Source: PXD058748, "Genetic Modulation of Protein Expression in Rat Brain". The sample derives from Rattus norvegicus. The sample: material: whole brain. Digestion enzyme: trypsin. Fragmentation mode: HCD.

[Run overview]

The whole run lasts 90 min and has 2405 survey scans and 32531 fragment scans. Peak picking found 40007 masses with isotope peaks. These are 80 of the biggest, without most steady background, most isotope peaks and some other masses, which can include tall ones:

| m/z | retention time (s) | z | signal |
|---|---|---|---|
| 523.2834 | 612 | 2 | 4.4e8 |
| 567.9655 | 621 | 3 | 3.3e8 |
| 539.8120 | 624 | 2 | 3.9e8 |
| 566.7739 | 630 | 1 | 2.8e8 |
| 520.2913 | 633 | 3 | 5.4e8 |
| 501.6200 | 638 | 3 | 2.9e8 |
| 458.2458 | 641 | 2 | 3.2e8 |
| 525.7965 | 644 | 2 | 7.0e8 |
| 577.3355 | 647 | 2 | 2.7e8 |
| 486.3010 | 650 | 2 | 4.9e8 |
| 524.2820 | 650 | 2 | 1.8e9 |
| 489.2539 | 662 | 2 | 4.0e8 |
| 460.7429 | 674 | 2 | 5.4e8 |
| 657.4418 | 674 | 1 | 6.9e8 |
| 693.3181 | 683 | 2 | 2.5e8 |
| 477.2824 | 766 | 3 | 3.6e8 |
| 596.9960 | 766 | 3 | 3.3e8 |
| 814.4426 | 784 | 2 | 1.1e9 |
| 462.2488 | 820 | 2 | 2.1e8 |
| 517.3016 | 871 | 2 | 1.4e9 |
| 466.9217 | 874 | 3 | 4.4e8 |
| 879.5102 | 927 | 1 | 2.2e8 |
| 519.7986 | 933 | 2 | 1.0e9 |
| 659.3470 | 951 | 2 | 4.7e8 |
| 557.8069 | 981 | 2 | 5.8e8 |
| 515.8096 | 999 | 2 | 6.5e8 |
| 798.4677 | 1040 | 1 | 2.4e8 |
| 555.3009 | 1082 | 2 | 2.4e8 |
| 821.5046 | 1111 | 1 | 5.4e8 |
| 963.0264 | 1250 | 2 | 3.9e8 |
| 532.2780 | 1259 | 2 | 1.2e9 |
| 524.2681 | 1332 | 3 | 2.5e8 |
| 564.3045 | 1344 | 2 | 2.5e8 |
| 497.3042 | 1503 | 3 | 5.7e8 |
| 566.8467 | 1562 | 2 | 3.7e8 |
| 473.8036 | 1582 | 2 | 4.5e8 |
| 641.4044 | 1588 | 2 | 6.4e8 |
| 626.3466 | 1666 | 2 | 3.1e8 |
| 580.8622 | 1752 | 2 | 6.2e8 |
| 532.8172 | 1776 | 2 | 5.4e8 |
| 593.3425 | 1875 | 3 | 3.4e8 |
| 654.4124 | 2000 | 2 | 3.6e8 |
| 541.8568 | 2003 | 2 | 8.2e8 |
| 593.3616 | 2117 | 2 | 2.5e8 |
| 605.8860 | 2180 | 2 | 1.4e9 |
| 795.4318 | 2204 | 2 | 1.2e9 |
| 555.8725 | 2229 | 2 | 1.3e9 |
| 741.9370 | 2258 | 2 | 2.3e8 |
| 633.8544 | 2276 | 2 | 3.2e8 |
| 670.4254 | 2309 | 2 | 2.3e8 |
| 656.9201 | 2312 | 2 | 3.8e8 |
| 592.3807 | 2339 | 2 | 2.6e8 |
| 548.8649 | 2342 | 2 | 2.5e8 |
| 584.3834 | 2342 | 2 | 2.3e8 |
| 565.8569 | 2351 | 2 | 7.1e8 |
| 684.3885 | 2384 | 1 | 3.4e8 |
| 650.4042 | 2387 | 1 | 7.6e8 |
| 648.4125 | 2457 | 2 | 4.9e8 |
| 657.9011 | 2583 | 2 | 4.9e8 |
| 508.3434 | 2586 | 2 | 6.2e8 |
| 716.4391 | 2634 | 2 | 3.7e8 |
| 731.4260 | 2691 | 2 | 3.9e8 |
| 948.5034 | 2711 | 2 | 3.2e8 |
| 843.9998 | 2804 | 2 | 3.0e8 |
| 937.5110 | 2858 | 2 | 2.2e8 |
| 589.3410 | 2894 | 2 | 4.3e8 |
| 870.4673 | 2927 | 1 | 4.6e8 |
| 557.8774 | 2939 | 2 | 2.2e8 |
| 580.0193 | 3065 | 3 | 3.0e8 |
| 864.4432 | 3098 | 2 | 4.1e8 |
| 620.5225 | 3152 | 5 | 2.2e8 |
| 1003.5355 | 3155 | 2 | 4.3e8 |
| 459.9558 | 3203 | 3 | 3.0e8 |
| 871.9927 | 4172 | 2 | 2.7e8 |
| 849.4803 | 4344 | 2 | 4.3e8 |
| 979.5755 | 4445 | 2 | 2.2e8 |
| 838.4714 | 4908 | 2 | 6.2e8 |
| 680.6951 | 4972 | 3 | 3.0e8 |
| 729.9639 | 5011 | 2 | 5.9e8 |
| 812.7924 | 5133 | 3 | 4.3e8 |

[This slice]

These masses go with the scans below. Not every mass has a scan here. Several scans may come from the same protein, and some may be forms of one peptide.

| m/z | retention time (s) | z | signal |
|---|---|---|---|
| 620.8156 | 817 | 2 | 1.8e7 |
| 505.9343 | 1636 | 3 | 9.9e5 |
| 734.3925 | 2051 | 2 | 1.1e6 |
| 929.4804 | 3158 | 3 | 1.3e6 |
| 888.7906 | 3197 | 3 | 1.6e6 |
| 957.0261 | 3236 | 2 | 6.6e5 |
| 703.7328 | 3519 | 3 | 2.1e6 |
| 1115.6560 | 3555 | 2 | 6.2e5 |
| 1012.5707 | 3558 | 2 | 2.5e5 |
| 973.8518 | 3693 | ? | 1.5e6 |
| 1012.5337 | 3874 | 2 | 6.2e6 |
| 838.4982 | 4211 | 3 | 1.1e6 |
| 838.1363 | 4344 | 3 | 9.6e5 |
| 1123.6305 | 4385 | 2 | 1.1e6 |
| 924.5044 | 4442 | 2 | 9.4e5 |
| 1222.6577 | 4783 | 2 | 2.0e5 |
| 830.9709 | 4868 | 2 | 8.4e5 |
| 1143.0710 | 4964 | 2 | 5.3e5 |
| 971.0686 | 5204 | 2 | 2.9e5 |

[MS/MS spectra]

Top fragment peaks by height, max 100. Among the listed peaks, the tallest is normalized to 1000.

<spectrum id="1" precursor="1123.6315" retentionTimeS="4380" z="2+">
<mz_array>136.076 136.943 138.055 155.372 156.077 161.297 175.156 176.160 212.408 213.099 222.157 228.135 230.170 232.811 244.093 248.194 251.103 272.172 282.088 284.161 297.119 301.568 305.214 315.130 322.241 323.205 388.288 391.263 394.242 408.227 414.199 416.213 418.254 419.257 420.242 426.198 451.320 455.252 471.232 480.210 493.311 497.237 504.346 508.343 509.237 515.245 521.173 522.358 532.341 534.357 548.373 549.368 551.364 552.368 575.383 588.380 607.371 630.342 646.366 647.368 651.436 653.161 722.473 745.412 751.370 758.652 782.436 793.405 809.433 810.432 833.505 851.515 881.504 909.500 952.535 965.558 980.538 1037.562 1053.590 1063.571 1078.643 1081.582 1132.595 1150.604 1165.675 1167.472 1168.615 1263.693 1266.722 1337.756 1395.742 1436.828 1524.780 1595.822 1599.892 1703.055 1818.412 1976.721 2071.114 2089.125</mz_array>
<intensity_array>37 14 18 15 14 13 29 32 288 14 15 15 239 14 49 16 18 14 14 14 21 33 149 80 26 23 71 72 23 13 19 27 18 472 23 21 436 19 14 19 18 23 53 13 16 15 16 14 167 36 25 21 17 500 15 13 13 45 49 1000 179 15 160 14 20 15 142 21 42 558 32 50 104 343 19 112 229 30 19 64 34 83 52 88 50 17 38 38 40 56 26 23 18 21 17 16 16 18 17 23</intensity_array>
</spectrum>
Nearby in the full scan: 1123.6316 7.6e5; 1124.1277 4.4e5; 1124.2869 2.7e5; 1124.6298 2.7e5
Fragment assignments:
y1 +K[TMTpro]: 451.320
y2 +T: 552.368
y3 +V: 651.436
y4 +A: 722.473
y5 +E: 851.515
y6 +N: 965.558
y7 +I: 1078.643
y8 +S: 1165.675
y9 +T: 1266.722
y10 +A: 1337.756
y11 +V: 1436.828
y12 +Y: 1599.892
b1 +[TMTpro]-N: 419.257
b2 +L: 532.341
b3 +D: 647.368
b4 +Y: 810.432
b5 +V: 909.500
b6 +A: 980.538
b7 +T: 1081.582
b8 +S: 1168.615
b10 +IN: 1395.742
b11 +E: 1524.780
b12 +A: 1595.822
y2-H2O: 534.357
y5-H2O: 833.505
b3-NH3: 630.342
b4-NH3: 793.405
b7-H2O: 1063.571
b8-H2O: 1150.604
b9-H2O: 1263.693
a1: 391.263
a2: 504.346
a4: 782.436
a5: 881.504
a6: 952.535
a7: 1053.590
internal IN: 228.135
internal NE: 244.093
internal NEA-H2O: 297.119
internal NEA: 315.130
internal NEAV: 414.199
internal TSIN: 416.213
Imm-Y: 136.076
cleaved tag: 305.214
Ranked matches: {"[TMTpro]-NLDYVATSINEAVTK[TMTpro]": "99%"}
Protein: Aspartate aminotransferase, cytoplasmic (Got1, P13221)

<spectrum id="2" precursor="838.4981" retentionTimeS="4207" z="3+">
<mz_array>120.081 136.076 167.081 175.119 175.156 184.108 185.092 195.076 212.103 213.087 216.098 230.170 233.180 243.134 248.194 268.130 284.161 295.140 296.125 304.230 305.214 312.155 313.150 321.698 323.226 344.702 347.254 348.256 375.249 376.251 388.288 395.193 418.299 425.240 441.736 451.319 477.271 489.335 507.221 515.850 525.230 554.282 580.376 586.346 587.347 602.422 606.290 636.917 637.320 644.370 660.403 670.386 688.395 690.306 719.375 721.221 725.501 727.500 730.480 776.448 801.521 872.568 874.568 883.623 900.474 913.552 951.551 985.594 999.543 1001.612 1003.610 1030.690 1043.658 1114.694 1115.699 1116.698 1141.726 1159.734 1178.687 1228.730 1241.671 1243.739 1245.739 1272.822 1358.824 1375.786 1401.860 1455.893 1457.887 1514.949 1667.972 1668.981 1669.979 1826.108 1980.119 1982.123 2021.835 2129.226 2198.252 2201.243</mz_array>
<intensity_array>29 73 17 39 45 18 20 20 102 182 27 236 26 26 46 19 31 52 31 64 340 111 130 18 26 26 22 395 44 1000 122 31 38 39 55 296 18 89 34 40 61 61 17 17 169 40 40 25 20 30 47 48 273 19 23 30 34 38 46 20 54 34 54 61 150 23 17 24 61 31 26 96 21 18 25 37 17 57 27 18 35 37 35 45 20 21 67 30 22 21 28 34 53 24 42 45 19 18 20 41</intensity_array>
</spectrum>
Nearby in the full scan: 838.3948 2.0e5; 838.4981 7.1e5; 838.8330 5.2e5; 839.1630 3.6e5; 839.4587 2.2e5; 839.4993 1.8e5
Fragment assignments:
y1 +K[TMTpro]: 451.319
y2 +K[TMTpro]: 883.623
y3 +F: 1030.690
y3++: 515.850
y4 +E: 1159.734
y4++: 580.376
y5 +I: 1272.822
y5++: 636.917
y6 +E: 1401.860
y7 +L: 1514.949
y10 +PDV: 1826.108
y10++: 913.552
b1 +[TMTpro]-A: 376.251
b3 +PN: 587.347
b4 +T: 688.395
b6 +PD: 900.474
b7 +V: 999.543
b9 +LE: 1241.671
y4-H2O: 1141.726
b4-H2O: 670.386
a1: 348.256
a4: 660.403
internal PN-CO: 184.108
internal PD-CO: 185.092
internal PN: 212.103
internal PD: 213.087
internal NT: 216.098
internal LE: 243.134
internal PNT-H2O: 295.140
internal PDV: 312.155
internal PNT: 313.150
internal PDVL: 425.240
internal PNTPD: 525.230
internal PDVLE: 554.282
Imm-F: 120.081
cleaved tag: 305.214
Ranked matches: {"[TMTpro]-APNTPDVLEIEFK[TMTpro]K[TMTpro]": "99%"}
Protein: Argininosuccinate synthase (Ass1, P09034)

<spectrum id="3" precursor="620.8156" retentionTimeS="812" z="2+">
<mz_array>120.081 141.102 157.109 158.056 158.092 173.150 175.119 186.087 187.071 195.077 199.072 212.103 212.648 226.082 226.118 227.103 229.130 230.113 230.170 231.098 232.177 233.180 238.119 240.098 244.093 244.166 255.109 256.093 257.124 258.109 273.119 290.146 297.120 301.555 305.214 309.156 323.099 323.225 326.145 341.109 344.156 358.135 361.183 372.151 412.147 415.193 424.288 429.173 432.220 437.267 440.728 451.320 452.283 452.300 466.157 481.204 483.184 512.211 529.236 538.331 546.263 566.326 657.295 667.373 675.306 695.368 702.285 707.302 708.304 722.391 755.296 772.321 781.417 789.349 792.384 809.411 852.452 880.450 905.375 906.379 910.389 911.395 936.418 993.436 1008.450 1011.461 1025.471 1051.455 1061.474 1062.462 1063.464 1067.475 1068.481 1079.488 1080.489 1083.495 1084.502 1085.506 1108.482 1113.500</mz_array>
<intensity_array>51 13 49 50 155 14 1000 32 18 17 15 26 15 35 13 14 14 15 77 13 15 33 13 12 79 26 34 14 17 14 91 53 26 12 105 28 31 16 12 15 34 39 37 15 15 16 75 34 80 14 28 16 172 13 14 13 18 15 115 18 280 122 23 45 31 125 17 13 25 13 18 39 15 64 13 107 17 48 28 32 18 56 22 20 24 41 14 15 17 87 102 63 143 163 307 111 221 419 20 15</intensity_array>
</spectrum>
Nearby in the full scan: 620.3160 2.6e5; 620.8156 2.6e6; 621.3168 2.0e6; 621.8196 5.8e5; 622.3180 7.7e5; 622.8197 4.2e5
Fragment assignments:
y1 +R: 175.119
y2 +D: 290.146
y3 +A: 361.183
y4 +A: 432.220
y5 +N: 546.263
y6 +E: 675.306
y7 +N: 789.349
b1 +[TMTpro]-F: 452.283
b2 +N: 566.326
b3 +E: 695.368
b4 +N: 809.411
b5 +A: 880.450
y1-H2O: 157.109
y1-NH3: 158.092
y2-NH3: 273.119
y3-NH3: 344.156
y4-NH3: 415.193
y5-NH3: 529.236
y6-H2O: 657.295
y7-NH3: 772.321
b4-NH3: 792.384
a1: 424.288
a2: 538.331
a3: 667.373
a4: 781.417
a5: 852.452
internal NA: 186.087
internal AD: 187.071
internal NE-H2O: 226.082
internal NE: 244.093
internal NAA: 257.124
internal AAD: 258.109
internal NEN: 358.135
internal NAAD: 372.151
internal NENA: 429.173
Imm-F: 120.081
cleaved tag: 305.214
Ranked matches: {"[TMTpro]-FNENAADR": "99%"}
Protein: Zinc finger C2HC domain-containing protein 1A (Zc2hc1a, A0A8I6AU51)

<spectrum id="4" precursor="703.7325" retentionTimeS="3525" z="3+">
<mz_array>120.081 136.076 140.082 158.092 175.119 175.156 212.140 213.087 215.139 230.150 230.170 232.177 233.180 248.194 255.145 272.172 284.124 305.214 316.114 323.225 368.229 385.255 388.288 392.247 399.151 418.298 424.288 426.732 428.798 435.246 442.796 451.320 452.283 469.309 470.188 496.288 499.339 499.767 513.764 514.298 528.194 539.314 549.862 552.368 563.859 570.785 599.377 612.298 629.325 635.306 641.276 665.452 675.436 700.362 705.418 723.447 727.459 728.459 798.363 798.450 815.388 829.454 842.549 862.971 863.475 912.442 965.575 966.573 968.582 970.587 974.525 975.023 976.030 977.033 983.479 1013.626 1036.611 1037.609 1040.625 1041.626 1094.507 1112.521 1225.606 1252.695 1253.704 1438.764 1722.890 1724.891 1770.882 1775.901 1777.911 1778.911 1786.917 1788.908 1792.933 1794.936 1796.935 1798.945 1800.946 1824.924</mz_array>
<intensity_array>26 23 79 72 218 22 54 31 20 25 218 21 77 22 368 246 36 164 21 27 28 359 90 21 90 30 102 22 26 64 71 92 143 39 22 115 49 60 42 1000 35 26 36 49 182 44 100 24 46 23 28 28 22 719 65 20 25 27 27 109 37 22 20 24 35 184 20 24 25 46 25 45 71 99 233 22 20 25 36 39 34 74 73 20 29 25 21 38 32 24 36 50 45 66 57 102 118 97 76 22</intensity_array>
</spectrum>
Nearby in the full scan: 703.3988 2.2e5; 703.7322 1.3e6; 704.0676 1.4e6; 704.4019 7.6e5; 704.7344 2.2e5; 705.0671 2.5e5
Fragment assignments:
y1 +R: 175.119
y2 +P: 272.172
y3 +L: 385.255
y4 +E: 514.298
y5 +D: 629.325
y6 +A: 700.362
y7 +D: 815.388
y8 +P: 912.442
y9 +A: 983.479
y10 +E: 1112.521
y11 +L: 1225.606
y12++ +K[TMTpro]: 829.454
b1 +[TMTpro]-F: 452.283
b2++ +K[TMTpro]: 442.796
b3++ +L: 499.339
b4++ +E: 563.859
b5++ +A: 599.377
b7++ +PD: 705.418
b9++ +AD: 798.450
b10++ +E: 862.971
y1-NH3: 158.092
y2-NH3: 255.145
y3-NH3: 368.229
y4-H2O: 496.288
y5-NH3: 612.298
y7-NH3: 798.363
y10-H2O: 1094.507
a1: 424.288
internal PD: 213.087
internal APD: 284.124
internal ADE: 316.114
internal PDAD: 399.151
internal PDADE: 528.194
internal PDADEL: 641.276
internal K[TMTpro]LE: 675.436
Imm-F: 120.081
cleaved tag: 305.214
b10++ isotope: 863.475
Ranked matches: {"[TMTpro]-FK[TMTpro]LEAPDADELPR": "99%"}
Protein: Aconitate hydratase, mitochondrial (Aco2, Q9ER34)

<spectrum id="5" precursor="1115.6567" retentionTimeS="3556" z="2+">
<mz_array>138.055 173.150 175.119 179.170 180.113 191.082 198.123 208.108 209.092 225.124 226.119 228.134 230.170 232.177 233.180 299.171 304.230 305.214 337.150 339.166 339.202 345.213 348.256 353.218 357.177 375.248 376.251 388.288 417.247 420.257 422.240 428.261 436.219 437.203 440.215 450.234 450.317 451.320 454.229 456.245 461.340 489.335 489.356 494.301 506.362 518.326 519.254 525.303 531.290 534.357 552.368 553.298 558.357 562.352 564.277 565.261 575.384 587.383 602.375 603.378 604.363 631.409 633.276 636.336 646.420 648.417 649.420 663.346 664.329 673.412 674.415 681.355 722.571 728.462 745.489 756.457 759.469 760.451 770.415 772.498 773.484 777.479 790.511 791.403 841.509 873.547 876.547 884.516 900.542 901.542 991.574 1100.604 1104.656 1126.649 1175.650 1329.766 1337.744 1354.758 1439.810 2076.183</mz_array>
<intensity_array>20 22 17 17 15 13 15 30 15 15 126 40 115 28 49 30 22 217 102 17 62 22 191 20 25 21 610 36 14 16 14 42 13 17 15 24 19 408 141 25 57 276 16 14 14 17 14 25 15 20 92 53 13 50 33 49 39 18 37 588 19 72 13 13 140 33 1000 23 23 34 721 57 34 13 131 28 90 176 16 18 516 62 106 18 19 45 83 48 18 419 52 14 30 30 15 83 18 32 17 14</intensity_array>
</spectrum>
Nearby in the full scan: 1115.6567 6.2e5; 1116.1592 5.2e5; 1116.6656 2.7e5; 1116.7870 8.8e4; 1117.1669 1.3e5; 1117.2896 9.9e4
Fragment assignments:
y1 +K[TMTpro]: 451.320
y2 +T: 552.368
y3 +P: 649.420
y4 +Q: 777.479
y5 +V: 876.547
y6 +D: 991.574
y7 +L: 1104.656
y9 +PQ: 1329.766
b1 +[TMTpro]-A: 376.251
b2 +L: 489.335
b3 +N: 603.378
b4 +A: 674.415
b5 +V: 773.484
b6 +Q: 901.542
b8 +PQ: 1126.649
b10 +LD: 1354.758
y2-H2O: 534.357
y3-H2O: 631.409
y4-H2O: 759.469
y4-NH3: 760.451
y10-H2O: 1439.810
b5-NH3: 756.457
b6-NH3: 884.516
b10-NH3: 1337.744
a1: 348.256
a2: 461.340
a3: 575.384
a4: 646.420
a5: 745.489
a6: 873.547
internal QP-CO: 198.123
internal QP: 226.119
internal LN: 228.134
internal LNA: 299.171
internal PQL: 339.202
internal QLD: 357.177
internal DVQP: 440.215
internal PQLD: 454.229
internal QLDV: 456.245
internal PQLDV: 553.298
internal PQLDVQ: 681.355
cleaved tag: 305.214
Ranked matches: {"[TMTpro]-ALNAVQPQLDVQPTK[TMTpro]": "99%"}
Protein: Lipoyl amidotransferase LIPT1, mitochondrial (Lipt1, A0A8I5ZRJ8)

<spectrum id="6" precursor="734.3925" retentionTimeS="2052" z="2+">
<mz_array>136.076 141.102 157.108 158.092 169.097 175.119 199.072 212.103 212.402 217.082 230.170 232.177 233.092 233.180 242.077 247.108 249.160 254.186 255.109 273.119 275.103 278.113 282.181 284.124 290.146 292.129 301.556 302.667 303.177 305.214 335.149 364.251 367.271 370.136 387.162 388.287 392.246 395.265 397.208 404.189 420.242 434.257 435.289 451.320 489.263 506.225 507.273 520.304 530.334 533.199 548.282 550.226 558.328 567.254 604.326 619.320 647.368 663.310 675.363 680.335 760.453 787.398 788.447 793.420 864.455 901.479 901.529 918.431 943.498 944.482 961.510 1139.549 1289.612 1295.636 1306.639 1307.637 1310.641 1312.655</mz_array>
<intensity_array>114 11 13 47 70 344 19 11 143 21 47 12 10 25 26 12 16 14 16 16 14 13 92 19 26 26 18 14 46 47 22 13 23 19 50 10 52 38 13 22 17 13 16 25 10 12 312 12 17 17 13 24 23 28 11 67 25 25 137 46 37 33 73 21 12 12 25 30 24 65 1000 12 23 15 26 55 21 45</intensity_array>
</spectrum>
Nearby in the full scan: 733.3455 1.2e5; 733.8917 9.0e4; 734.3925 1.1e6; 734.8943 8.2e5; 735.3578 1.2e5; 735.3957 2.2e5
Fragment assignments:
y1 +R: 175.119
y2 +D: 290.146
y3 +N: 404.189
y4 +Y: 567.254
y5 +L: 680.335
y6 +I: 793.420
y7 +A: 864.455
y8 +P: 961.510
b1 +[TMTpro]-S: 392.246
b2 +D: 507.273
b3 +P: 604.326
b4 +A: 675.363
b5 +I: 788.447
b6 +L: 901.529
y1-H2O: 157.108
y1-NH3: 158.092
y2-NH3: 273.119
y3-NH3: 387.162
y4-NH3: 550.226
y5-NH3: 663.310
y8-H2O: 943.498
y8-NH3: 944.482
b2-H2O: 489.263
a1: 364.251
a4: 647.368
a5: 760.453
internal PA-CO: 141.102
internal PA: 169.097
internal YN: 278.113
internal PAI: 282.181
internal DPA: 284.124
internal PAIL: 395.265
internal DPAI: 397.208
internal LYND: 506.225
internal PAILY: 558.328
Imm-Y: 136.076
cleaved tag: 305.214
Ranked matches: {"[TMTpro]-SDPAILYNDR": "99%"}
Protein: Dual specificity calcium/calmodulin-dependent 3',5'-cyclic nucleotide phosphodiesterase 1C (Pde1c, Q63421)

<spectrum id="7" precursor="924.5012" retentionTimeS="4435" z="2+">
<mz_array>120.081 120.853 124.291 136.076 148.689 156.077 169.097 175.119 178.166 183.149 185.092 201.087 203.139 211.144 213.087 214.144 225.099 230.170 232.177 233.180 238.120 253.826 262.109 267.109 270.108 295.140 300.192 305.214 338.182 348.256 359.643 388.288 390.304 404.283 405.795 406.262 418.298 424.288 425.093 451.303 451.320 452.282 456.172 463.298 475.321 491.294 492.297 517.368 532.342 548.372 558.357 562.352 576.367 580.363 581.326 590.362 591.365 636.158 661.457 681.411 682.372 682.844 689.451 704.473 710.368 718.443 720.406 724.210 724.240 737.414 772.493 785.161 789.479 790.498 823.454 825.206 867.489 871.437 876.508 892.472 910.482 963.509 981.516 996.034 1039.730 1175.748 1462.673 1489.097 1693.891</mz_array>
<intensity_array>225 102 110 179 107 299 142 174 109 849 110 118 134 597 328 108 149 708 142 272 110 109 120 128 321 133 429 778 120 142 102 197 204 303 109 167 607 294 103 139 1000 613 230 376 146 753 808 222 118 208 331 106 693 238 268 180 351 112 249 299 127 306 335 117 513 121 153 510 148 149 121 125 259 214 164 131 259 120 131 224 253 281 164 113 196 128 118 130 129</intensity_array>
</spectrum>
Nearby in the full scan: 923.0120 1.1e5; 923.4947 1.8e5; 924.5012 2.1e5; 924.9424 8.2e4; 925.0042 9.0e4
Fragment assignments:
y1 +K[TMTpro]: 451.320
y2 +E: 580.363
y3 +T: 681.411
y4 +W: 867.489
b1 +[TMTpro]-F: 452.282
b2 +E: 581.326
b3 +E: 710.368
b4 +L: 823.454
b5 +S: 910.482
b6 +A: 981.516
y2-H2O: 562.352
b5-H2O: 892.472
b6-H2O: 963.509
a1: 424.288
a3: 682.372
Imm-F: 120.081
cleaved tag: 305.214
Ranked matches: {"[TMTpro]-FEELSAWTEK[TMTpro]": "99%"}
Protein: Optineurin (Optn, Q8R5M4)

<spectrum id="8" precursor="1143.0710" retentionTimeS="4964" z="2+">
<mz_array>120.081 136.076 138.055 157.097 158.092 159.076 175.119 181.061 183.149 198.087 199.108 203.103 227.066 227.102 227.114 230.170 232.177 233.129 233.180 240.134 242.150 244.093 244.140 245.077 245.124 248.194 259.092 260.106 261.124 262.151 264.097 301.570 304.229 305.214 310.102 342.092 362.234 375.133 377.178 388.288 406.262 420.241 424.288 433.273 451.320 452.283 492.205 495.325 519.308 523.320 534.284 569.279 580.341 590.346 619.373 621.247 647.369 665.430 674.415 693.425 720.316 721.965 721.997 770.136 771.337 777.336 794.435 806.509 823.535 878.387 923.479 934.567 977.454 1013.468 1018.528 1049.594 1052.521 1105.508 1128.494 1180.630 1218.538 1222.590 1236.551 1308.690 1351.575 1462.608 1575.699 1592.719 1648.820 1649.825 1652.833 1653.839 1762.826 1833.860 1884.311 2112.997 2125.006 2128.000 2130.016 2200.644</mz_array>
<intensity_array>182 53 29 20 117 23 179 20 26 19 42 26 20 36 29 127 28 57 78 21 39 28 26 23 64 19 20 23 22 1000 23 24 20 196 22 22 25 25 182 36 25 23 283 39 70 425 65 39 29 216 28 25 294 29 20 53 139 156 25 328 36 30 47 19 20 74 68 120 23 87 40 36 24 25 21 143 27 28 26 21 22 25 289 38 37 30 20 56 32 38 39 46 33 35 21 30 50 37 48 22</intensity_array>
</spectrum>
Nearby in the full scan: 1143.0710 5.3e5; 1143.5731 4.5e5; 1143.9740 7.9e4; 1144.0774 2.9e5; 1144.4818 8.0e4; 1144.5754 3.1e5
Fragment assignments:
y1 +R: 175.119
y2 +S: 262.151
y3 +D: 377.178
y4 +D: 492.205
y5 +E: 621.247
y6 +V: 720.316
y7 +G: 777.336
y8 +T: 878.387
y9 +V: 977.454
y10 +Q: 1105.508
y11 +M: 1236.551
y12 +D: 1351.575
y14 +LQ: 1592.719
y16 +GL: 1762.826
y17 +A: 1833.860
b1 +[TMTpro]-F: 452.283
b2 +A: 523.320
b3 +G: 580.341
b4 +L: 693.425
b5 +L: 806.509
b6 +Q: 934.567
b7 +D: 1049.594
b8 +M: 1180.630
b9 +Q: 1308.690
y1-NH3: 158.092
y2-H2O: 244.140
y2-NH3: 245.124
y11-H2O: 1218.538
y13-NH3: 1462.608
y14-NH3: 1575.699
a1: 424.288
a2: 495.325
a4: 665.430
internal GV: 157.097
internal TG: 159.076
internal ED-H2O: 227.066
internal LQ: 242.150
internal QD: 244.093
internal ED: 245.077
internal MQ: 260.106
internal QDM: 375.133
Imm-F: 120.081
cleaved tag: 305.214
Ranked matches: {"[TMTpro]-FAGLLQDMQVTGVEDDSR": "99%"}
Protein: C-type lectin domain containing 16A (Clec16a, A0A8I5ZW56)

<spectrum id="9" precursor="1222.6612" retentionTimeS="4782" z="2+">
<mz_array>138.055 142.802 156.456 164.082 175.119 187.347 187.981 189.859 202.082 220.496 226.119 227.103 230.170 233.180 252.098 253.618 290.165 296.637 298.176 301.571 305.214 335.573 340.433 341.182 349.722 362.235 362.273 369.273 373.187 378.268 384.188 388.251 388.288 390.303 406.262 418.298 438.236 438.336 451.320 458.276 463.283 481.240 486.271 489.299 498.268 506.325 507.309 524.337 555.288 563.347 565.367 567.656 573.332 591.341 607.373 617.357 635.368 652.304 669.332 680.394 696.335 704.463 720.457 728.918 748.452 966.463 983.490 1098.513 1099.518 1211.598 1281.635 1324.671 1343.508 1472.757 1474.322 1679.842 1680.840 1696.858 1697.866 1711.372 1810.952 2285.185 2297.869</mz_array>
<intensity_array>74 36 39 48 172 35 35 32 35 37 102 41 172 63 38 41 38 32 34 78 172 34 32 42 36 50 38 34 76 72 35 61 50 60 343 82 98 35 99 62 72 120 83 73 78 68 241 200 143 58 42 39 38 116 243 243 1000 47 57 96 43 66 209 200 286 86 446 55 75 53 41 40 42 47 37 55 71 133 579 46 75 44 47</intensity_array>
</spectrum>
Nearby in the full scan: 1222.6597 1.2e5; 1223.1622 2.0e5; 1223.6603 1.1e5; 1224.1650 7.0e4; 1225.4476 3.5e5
Fragment assignments:
y1 +R: 175.119
y4 +PPE: 498.268
y5 +G: 555.288
y6 +N: 669.332
y9 +NSL: 983.490
y10 +D: 1098.513
y11 +L: 1211.598
y15: 1696.858
b1 +[TMTpro]-T: 406.262
b2 +T: 507.309
b3 +Q: 635.368
b4 +I: 748.452
y3-NH3: 384.188
y4-NH3: 481.240
y6-NH3: 652.304
y9-NH3: 966.463
y15-NH3: 1679.842
b2-H2O: 489.299
b3-H2O: 617.357
a1: 378.268
a3: 607.373
a4: 720.457
internal NS: 202.082
internal PQ: 226.119
internal PE: 227.103
internal PQF: 373.187
internal IPQF: 486.271
cleaved tag: 305.214
y10 isotope: 1099.518
y15-NH3 isotope: 1680.840
Ranked matches: {"[TMTpro]-TTQIPQFILDNSLNGPPER": "99%"}
Protein: RNA helicase (Dhx57, A0A0G2JZH9)

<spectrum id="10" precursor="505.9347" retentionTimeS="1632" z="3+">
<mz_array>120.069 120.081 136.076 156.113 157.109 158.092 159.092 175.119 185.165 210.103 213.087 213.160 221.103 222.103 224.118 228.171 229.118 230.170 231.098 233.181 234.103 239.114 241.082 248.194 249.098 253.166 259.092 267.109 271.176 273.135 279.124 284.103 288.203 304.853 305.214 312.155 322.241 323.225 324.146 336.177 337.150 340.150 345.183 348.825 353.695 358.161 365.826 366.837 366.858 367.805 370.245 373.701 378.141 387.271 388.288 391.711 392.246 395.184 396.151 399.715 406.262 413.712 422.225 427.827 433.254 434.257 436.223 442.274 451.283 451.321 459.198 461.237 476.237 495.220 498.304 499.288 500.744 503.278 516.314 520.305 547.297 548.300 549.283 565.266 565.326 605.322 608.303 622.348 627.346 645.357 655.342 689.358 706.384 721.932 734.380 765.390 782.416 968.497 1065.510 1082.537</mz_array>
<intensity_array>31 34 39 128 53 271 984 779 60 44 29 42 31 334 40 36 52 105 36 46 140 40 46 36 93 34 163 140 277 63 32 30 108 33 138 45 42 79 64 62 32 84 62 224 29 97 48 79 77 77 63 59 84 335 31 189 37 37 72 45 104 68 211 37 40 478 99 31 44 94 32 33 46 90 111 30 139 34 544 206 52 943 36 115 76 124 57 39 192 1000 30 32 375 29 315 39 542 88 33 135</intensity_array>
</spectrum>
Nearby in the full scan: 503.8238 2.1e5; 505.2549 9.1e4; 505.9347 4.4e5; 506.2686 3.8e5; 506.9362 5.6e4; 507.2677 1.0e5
Fragment assignments:
y1 +R: 175.119
y2 +L: 288.203
y3 +V: 387.271
y4 +E: 516.314
y5 +E: 645.357
y6 +H: 782.416
y6++: 391.711
y7 +W: 968.497
y8 +N: 1082.537
b1 +[TMTpro]-E: 434.257
b2 +N: 548.300
b3 +W: 734.380
b4++ +H: 436.223
b5++ +E: 500.744
b6++ +E: 565.266
y1-H2O: 157.109
y1-NH3: 158.092
y2-NH3: 271.176
y3-NH3: 370.245
y4-H2O: 498.304
y4-NH3: 499.288
y5-H2O: 627.346
y6-NH3: 765.390
y7-NH3++: 476.237
y8-NH3: 1065.510
a1: 406.262
a2: 520.305
a3: 706.384
internal VL-CO: 185.165
internal VL: 213.160
internal EV: 229.118
internal EE-CO: 231.098
internal HE-CO: 239.114
internal EE-H2O: 241.082
internal HE-H2O: 249.098
internal EE: 259.092
internal HE: 267.109
internal WH: 324.146
internal EEV-H2O: 340.150
internal EEV: 358.161
internal HEE-H2O: 378.141
internal HEE: 396.151
internal HEEV: 495.220
Imm-W: 159.092
cleaved tag: 305.214
Ranked matches: {"[TMTpro]-ENWHEEVLR": "99%"}
Protein: Transformation/transcription domain-associated protein (Trrap, A0ABK0M266)

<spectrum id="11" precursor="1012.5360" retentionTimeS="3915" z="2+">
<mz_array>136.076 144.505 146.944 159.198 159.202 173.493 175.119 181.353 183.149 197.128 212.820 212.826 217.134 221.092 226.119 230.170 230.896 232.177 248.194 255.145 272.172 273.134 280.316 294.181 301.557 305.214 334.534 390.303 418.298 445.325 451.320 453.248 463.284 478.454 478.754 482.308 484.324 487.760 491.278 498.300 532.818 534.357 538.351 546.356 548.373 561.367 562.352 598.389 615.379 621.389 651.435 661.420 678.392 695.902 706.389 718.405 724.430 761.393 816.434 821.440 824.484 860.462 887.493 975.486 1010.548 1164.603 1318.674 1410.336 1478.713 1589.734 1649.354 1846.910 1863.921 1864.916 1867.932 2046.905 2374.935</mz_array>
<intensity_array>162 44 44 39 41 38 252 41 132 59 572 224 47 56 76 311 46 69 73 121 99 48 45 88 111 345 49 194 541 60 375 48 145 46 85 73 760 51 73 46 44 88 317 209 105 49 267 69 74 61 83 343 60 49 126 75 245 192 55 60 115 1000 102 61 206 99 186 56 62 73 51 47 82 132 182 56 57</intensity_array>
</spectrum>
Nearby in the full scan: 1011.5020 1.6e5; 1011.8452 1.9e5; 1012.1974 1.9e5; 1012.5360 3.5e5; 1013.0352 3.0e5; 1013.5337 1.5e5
Fragment assignments:
y1 +R: 175.119
y2 +P: 272.172
y7: 761.393
y8 +V: 860.462
y9 +D: 975.486
y12 +PFV: 1318.674
y13 +C[Carbamidomethyl]: 1478.713
b1 +[TMTpro]-L: 418.298
b2 +Q: 546.356
b3 +C[Carbamidomethyl]: 706.389
b7: 1164.603
y2-NH3: 255.145
y14-NH3: 1589.734
a1: 390.303
a3: 678.392
internal PAG: 226.119
Imm-Y: 136.076
cleaved tag: 305.214
Ranked matches: {"[TMTpro]-LQC[Carbamidomethyl]PFVDVPAGTYPR": "99%"}
Protein: Rho GTPase-activating protein 5 (Arhgap5, A6HBI5)

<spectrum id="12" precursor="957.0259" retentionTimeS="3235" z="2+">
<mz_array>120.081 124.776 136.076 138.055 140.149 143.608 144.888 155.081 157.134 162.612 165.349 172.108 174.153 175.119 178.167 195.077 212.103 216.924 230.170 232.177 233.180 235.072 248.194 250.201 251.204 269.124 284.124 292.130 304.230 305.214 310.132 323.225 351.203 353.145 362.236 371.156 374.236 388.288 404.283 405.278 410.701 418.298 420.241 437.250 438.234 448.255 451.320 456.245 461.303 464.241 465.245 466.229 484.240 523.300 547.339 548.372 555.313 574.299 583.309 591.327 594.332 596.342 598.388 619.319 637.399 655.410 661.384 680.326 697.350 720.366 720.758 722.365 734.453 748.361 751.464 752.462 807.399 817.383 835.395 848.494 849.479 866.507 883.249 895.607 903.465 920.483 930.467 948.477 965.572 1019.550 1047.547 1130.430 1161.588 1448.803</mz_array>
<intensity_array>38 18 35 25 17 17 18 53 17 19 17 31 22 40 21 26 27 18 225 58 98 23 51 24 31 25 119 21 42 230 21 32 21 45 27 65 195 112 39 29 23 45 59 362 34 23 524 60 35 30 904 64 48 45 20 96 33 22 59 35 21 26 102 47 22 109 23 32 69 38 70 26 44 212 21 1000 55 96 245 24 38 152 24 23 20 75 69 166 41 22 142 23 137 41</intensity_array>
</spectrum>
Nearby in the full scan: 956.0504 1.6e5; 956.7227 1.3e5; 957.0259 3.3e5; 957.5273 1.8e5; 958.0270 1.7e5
Fragment assignments:
y1 +K[TMTpro]: 451.320
y2 +F: 598.388
y3 +G: 655.410
y4 +P: 752.462
y5 +N: 866.507
y6 +V: 965.572
y11: 1448.803
b1 +[TMTpro]-C[Carbamidomethyl]: 465.245
b3 +PG: 619.319
b4 +E: 748.361
b5 +S: 835.395
b6 +L: 948.477
b7 +V: 1047.547
b8 +N: 1161.588
y3-H2O: 637.399
y4-H2O: 734.453
y5-NH3: 849.479
b5-H2O: 817.383
b6-H2O: 930.467
a1: 437.250
a3: 591.327
a4: 720.366
a5: 807.399
a6: 920.483
a7: 1019.550
internal PG: 155.081
internal NP: 212.103
internal NPG: 269.124
internal PGE: 284.124
internal PGES: 371.156
internal PGESL: 484.240
internal PGESLV: 583.309
Imm-F: 120.081
cleaved tag: 305.214
Ranked matches: {"[TMTpro]-C[Carbamidomethyl]PGESLVNPGFK[TMTpro]": "99%"}
Protein: PAXX, non-homologous end joining factor (Paxx, A0A0G2QC22)

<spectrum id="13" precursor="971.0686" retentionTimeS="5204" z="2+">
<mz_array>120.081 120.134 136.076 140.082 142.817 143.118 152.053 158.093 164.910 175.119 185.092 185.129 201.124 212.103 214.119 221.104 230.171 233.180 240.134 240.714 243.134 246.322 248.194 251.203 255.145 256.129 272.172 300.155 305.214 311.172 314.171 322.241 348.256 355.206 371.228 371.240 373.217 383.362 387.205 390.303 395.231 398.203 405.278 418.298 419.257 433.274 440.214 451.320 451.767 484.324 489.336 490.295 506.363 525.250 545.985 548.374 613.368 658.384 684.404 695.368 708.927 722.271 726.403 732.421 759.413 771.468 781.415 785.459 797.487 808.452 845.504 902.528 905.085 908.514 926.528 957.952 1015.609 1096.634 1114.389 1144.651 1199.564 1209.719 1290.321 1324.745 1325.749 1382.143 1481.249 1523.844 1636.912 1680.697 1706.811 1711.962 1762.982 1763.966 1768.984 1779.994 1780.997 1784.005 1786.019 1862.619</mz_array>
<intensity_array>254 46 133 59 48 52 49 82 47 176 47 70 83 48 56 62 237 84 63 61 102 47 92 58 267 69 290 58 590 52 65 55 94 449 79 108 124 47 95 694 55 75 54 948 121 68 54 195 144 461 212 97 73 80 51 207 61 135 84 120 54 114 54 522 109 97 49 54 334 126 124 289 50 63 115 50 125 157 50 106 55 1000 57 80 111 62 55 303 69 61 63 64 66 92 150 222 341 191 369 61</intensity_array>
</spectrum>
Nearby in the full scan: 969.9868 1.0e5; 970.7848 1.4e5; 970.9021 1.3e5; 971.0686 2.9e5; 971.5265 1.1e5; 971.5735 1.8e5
Fragment assignments:
y1 +R: 175.119
y2 +P: 272.172
y3 +V: 371.240
y4 +L: 484.324
y5 +E: 613.368
y6 +A: 684.404
y7 +L: 797.487
y8 +E: 926.528
y10 +GL: 1096.634
y11 +L: 1209.719
y12 +D: 1324.745
y14 +AQ: 1523.844
b1 +[TMTpro]-I: 418.298
b2 +A: 489.336
b4 +QD: 732.421
b5 +L: 845.504
b6 +G: 902.528
b7 +L: 1015.609
b8 +E: 1144.651
y1-NH3: 158.093
y2-NH3: 255.145
y8-H2O: 908.514
a1: 390.303
internal LA: 185.129
internal LE: 243.134
internal GLE: 300.155
internal ELA: 314.171
cleaved tag: 305.214
y12 isotope: 1325.749
Ranked matches: {"[TMTpro]-IAQDLGLELAELVPR": "99%"}
Protein: Protocadherin alpha-4 (Pcdha4, Q767I8)

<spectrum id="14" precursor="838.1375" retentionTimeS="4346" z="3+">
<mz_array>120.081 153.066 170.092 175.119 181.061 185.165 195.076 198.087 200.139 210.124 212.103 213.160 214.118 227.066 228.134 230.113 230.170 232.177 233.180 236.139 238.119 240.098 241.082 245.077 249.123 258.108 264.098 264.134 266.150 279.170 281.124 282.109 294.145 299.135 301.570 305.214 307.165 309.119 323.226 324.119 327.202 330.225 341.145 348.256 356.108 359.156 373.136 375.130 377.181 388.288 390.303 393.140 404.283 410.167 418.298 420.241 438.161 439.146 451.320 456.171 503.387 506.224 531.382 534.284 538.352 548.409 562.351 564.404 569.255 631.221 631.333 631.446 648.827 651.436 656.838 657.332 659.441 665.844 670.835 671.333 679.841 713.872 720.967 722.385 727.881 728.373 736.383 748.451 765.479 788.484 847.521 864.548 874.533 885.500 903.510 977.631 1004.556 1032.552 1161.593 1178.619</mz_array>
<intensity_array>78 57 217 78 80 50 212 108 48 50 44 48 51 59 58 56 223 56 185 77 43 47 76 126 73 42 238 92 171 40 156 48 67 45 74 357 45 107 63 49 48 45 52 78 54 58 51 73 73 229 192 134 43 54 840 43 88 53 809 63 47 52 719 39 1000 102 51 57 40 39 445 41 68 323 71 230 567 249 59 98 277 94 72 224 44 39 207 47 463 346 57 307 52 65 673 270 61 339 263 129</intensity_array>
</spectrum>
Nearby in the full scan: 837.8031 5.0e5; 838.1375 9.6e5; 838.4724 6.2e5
Fragment assignments:
y1 +K[TMTpro]: 451.320
y2 +S: 538.352
y3 +L: 651.436
y4 +N: 765.479
y5 +V: 864.548
y6 +L: 977.631
b1 +[TMTpro]-L: 418.298
b2 +L: 531.382
b3 +Q: 659.441
b4 +E: 788.484
b5 +D: 903.510
b6 +E: 1032.552
b7 +E: 1161.593
y4-NH3: 748.451
y5-NH3: 847.521
b5-H2O: 885.500
a1: 390.303
a2: 503.387
a3: 631.446
a6: 1004.556
internal LV-CO: 185.165
internal NI-CO: 200.139
internal LV: 213.160
internal VN: 214.118
internal ED-H2O: 227.066
internal NI: 228.134
internal QE-CO: 230.113
internal QE-H2O: 240.098
internal ED: 245.077
internal QE: 258.108
internal LVN: 327.202
internal QED: 373.136
cleaved tag: 305.214
Ranked matches: {"[TMTpro]-LLQEDEEM[Oxidation]NILVNLSK[TMTpro]": "90%"}
Protein: Dual specificity calcium/calmodulin-dependent 3',5'-cyclic nucleotide phosphodiesterase 1C (Pde1c, Q63421)

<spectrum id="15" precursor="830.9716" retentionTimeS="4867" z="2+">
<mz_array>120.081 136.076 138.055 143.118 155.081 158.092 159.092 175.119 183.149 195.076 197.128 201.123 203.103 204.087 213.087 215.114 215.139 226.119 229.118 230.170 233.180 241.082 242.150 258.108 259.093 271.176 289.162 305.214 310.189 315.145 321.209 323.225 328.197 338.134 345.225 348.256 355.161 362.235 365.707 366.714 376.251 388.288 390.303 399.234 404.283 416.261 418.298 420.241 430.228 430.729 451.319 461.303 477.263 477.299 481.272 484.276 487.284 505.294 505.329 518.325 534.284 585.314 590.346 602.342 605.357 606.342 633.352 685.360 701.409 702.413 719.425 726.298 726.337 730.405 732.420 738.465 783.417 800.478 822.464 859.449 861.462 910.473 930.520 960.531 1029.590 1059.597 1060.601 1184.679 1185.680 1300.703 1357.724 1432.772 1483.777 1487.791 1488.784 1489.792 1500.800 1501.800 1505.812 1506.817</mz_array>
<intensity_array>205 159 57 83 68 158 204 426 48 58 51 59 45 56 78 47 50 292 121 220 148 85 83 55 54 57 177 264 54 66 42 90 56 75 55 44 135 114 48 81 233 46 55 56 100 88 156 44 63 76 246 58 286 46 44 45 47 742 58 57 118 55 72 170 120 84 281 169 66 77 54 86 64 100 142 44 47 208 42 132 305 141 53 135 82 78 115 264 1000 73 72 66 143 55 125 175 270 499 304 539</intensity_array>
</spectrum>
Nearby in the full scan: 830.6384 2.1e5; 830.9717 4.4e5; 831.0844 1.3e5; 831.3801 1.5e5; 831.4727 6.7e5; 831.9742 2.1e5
Fragment assignments:
y1 +R: 175.119
y3 +GL: 345.225
y4 +A: 416.261
y5 +W: 602.342
y6 +V: 701.409
y7 +V: 800.478
y11: 1184.679
b1 +[TMTpro]-G: 362.235
b2 +D: 477.263
b3 +G: 534.284
b4 +V: 633.352
b5 +V: 732.420
b6 +E: 861.462
b7 +V: 960.531
b8 +V: 1059.597
y1-NH3: 158.092
y2-NH3: 271.176
y3-NH3: 328.197
y4-NH3: 399.234
y5-NH3: 585.314
a4: 605.357
precursor-NH3++: 822.464
internal AGL: 242.150
internal WAG: 315.145
Imm-W: 159.092
cleaved tag: 305.214
Ranked matches: {"[TMTpro]-GDGVVEVVWAGLR": "99%"}
Protein: RCG51505, isoform CRA_a (Palm3, A6IYB5)

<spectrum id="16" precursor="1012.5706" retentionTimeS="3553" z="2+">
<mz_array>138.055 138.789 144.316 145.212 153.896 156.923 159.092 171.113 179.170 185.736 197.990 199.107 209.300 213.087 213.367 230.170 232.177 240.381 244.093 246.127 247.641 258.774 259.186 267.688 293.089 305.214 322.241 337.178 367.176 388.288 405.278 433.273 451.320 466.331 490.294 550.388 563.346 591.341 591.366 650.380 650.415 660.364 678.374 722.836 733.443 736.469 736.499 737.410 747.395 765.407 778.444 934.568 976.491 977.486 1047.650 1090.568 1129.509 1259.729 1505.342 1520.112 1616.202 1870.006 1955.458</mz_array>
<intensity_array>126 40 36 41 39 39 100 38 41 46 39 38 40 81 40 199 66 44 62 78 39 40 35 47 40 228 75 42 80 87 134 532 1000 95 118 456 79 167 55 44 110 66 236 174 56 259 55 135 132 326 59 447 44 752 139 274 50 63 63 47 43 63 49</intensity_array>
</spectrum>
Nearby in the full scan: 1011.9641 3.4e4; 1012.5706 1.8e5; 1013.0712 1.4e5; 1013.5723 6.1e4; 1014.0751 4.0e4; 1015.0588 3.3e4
Fragment assignments:
y1 +K[TMTpro]: 451.320
y2 +V: 550.388
y3 +W: 736.469
y5 +PT: 934.568
y6 +L: 1047.650
y8 +PD: 1259.729
b1 +[TMTpro]-Q: 433.273
b2 +G: 490.294
b3 +T: 591.341
b4 +S: 678.374
b5 +S: 765.407
b7 +PD: 977.486
b8 +L: 1090.568
b4-H2O: 660.364
b5-H2O: 747.395
a1: 405.278
a3: 563.346
a4: 650.380
a5: 737.410
internal PT-CO: 171.113
internal PT: 199.107
internal PD: 213.087
Imm-W: 159.092
cleaved tag: 305.214
Ranked matches: {"[TMTpro]-QGTSSPDLPTWVK[TMTpro]": "99%"}
Protein: RCG51505, isoform CRA_a (Palm3, A6IYB5)

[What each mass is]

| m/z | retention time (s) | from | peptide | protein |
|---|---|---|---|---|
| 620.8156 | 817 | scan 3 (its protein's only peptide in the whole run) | [TMTpro]-FNENAADR | Zc2hc1a (rests on one peptide) |
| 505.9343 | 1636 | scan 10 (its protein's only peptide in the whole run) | [TMTpro]-ENWHEEVLR | Trrap (rests on one peptide) |
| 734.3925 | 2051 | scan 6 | [TMTpro]-SDPAILYNDR | Pde1c |
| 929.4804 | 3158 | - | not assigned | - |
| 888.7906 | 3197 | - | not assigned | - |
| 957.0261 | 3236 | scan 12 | [TMTpro]-C[Carbamidomethyl]PGESLVNPGFK[TMTpro] | Paxx |
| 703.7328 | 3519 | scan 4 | [TMTpro]-FK[TMTpro]LEAPDADELPR | Aco2 |
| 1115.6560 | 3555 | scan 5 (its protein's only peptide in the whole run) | [TMTpro]-ALNAVQPQLDVQPTK[TMTpro] | Lipt1 (rests on one peptide) |
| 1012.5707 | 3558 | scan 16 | [TMTpro]-QGTSSPDLPTWVK[TMTpro] | Palm3 |
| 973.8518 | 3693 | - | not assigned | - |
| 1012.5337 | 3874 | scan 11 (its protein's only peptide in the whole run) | [TMTpro]-LQC[Carbamidomethyl]PFVDVPAGTYPR | Arhgap5 (rests on one peptide) |
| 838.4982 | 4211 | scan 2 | [TMTpro]-APNTPDVLEIEFK[TMTpro]K[TMTpro] | Ass1 |
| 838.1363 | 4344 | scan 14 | [TMTpro]-LLQEDEEM[Oxidation]NILVNLSK[TMTpro] | Pde1c |
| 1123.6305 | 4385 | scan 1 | [TMTpro]-NLDYVATSINEAVTK[TMTpro] | Got1 |
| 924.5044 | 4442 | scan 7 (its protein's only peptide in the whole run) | [TMTpro]-FEELSAWTEK[TMTpro] | Optn (rests on one peptide) |
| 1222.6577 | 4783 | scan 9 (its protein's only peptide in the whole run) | [TMTpro]-TTQIPQFILDNSLNGPPER | Dhx57 (rests on one peptide) |
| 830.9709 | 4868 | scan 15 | [TMTpro]-GDGVVEVVWAGLR | Palm3 |
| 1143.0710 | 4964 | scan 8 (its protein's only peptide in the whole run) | [TMTpro]-FAGLLQDMQVTGVEDDSR | Clec16a (rests on one peptide) |
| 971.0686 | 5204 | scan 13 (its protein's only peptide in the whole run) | [TMTpro]-IAQDLGLELAELVPR | Pcdha4 (rests on one peptide) |

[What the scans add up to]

- Scans 6 and 14: 2 peptides of Dual specificity calcium/calmodulin-dependent 3',5'-cyclic nucleotide phosphodiesterase 1C (Pde1c, Q63421). These scans cover residues 345-354 and 368-383 of its 768 residues.
- Scans 15 and 16: 2 peptides of RCG51505, isoform CRA_a (Palm3, A6IYB5). These scans cover residues 224-236 and 266-278 of its 733 residues.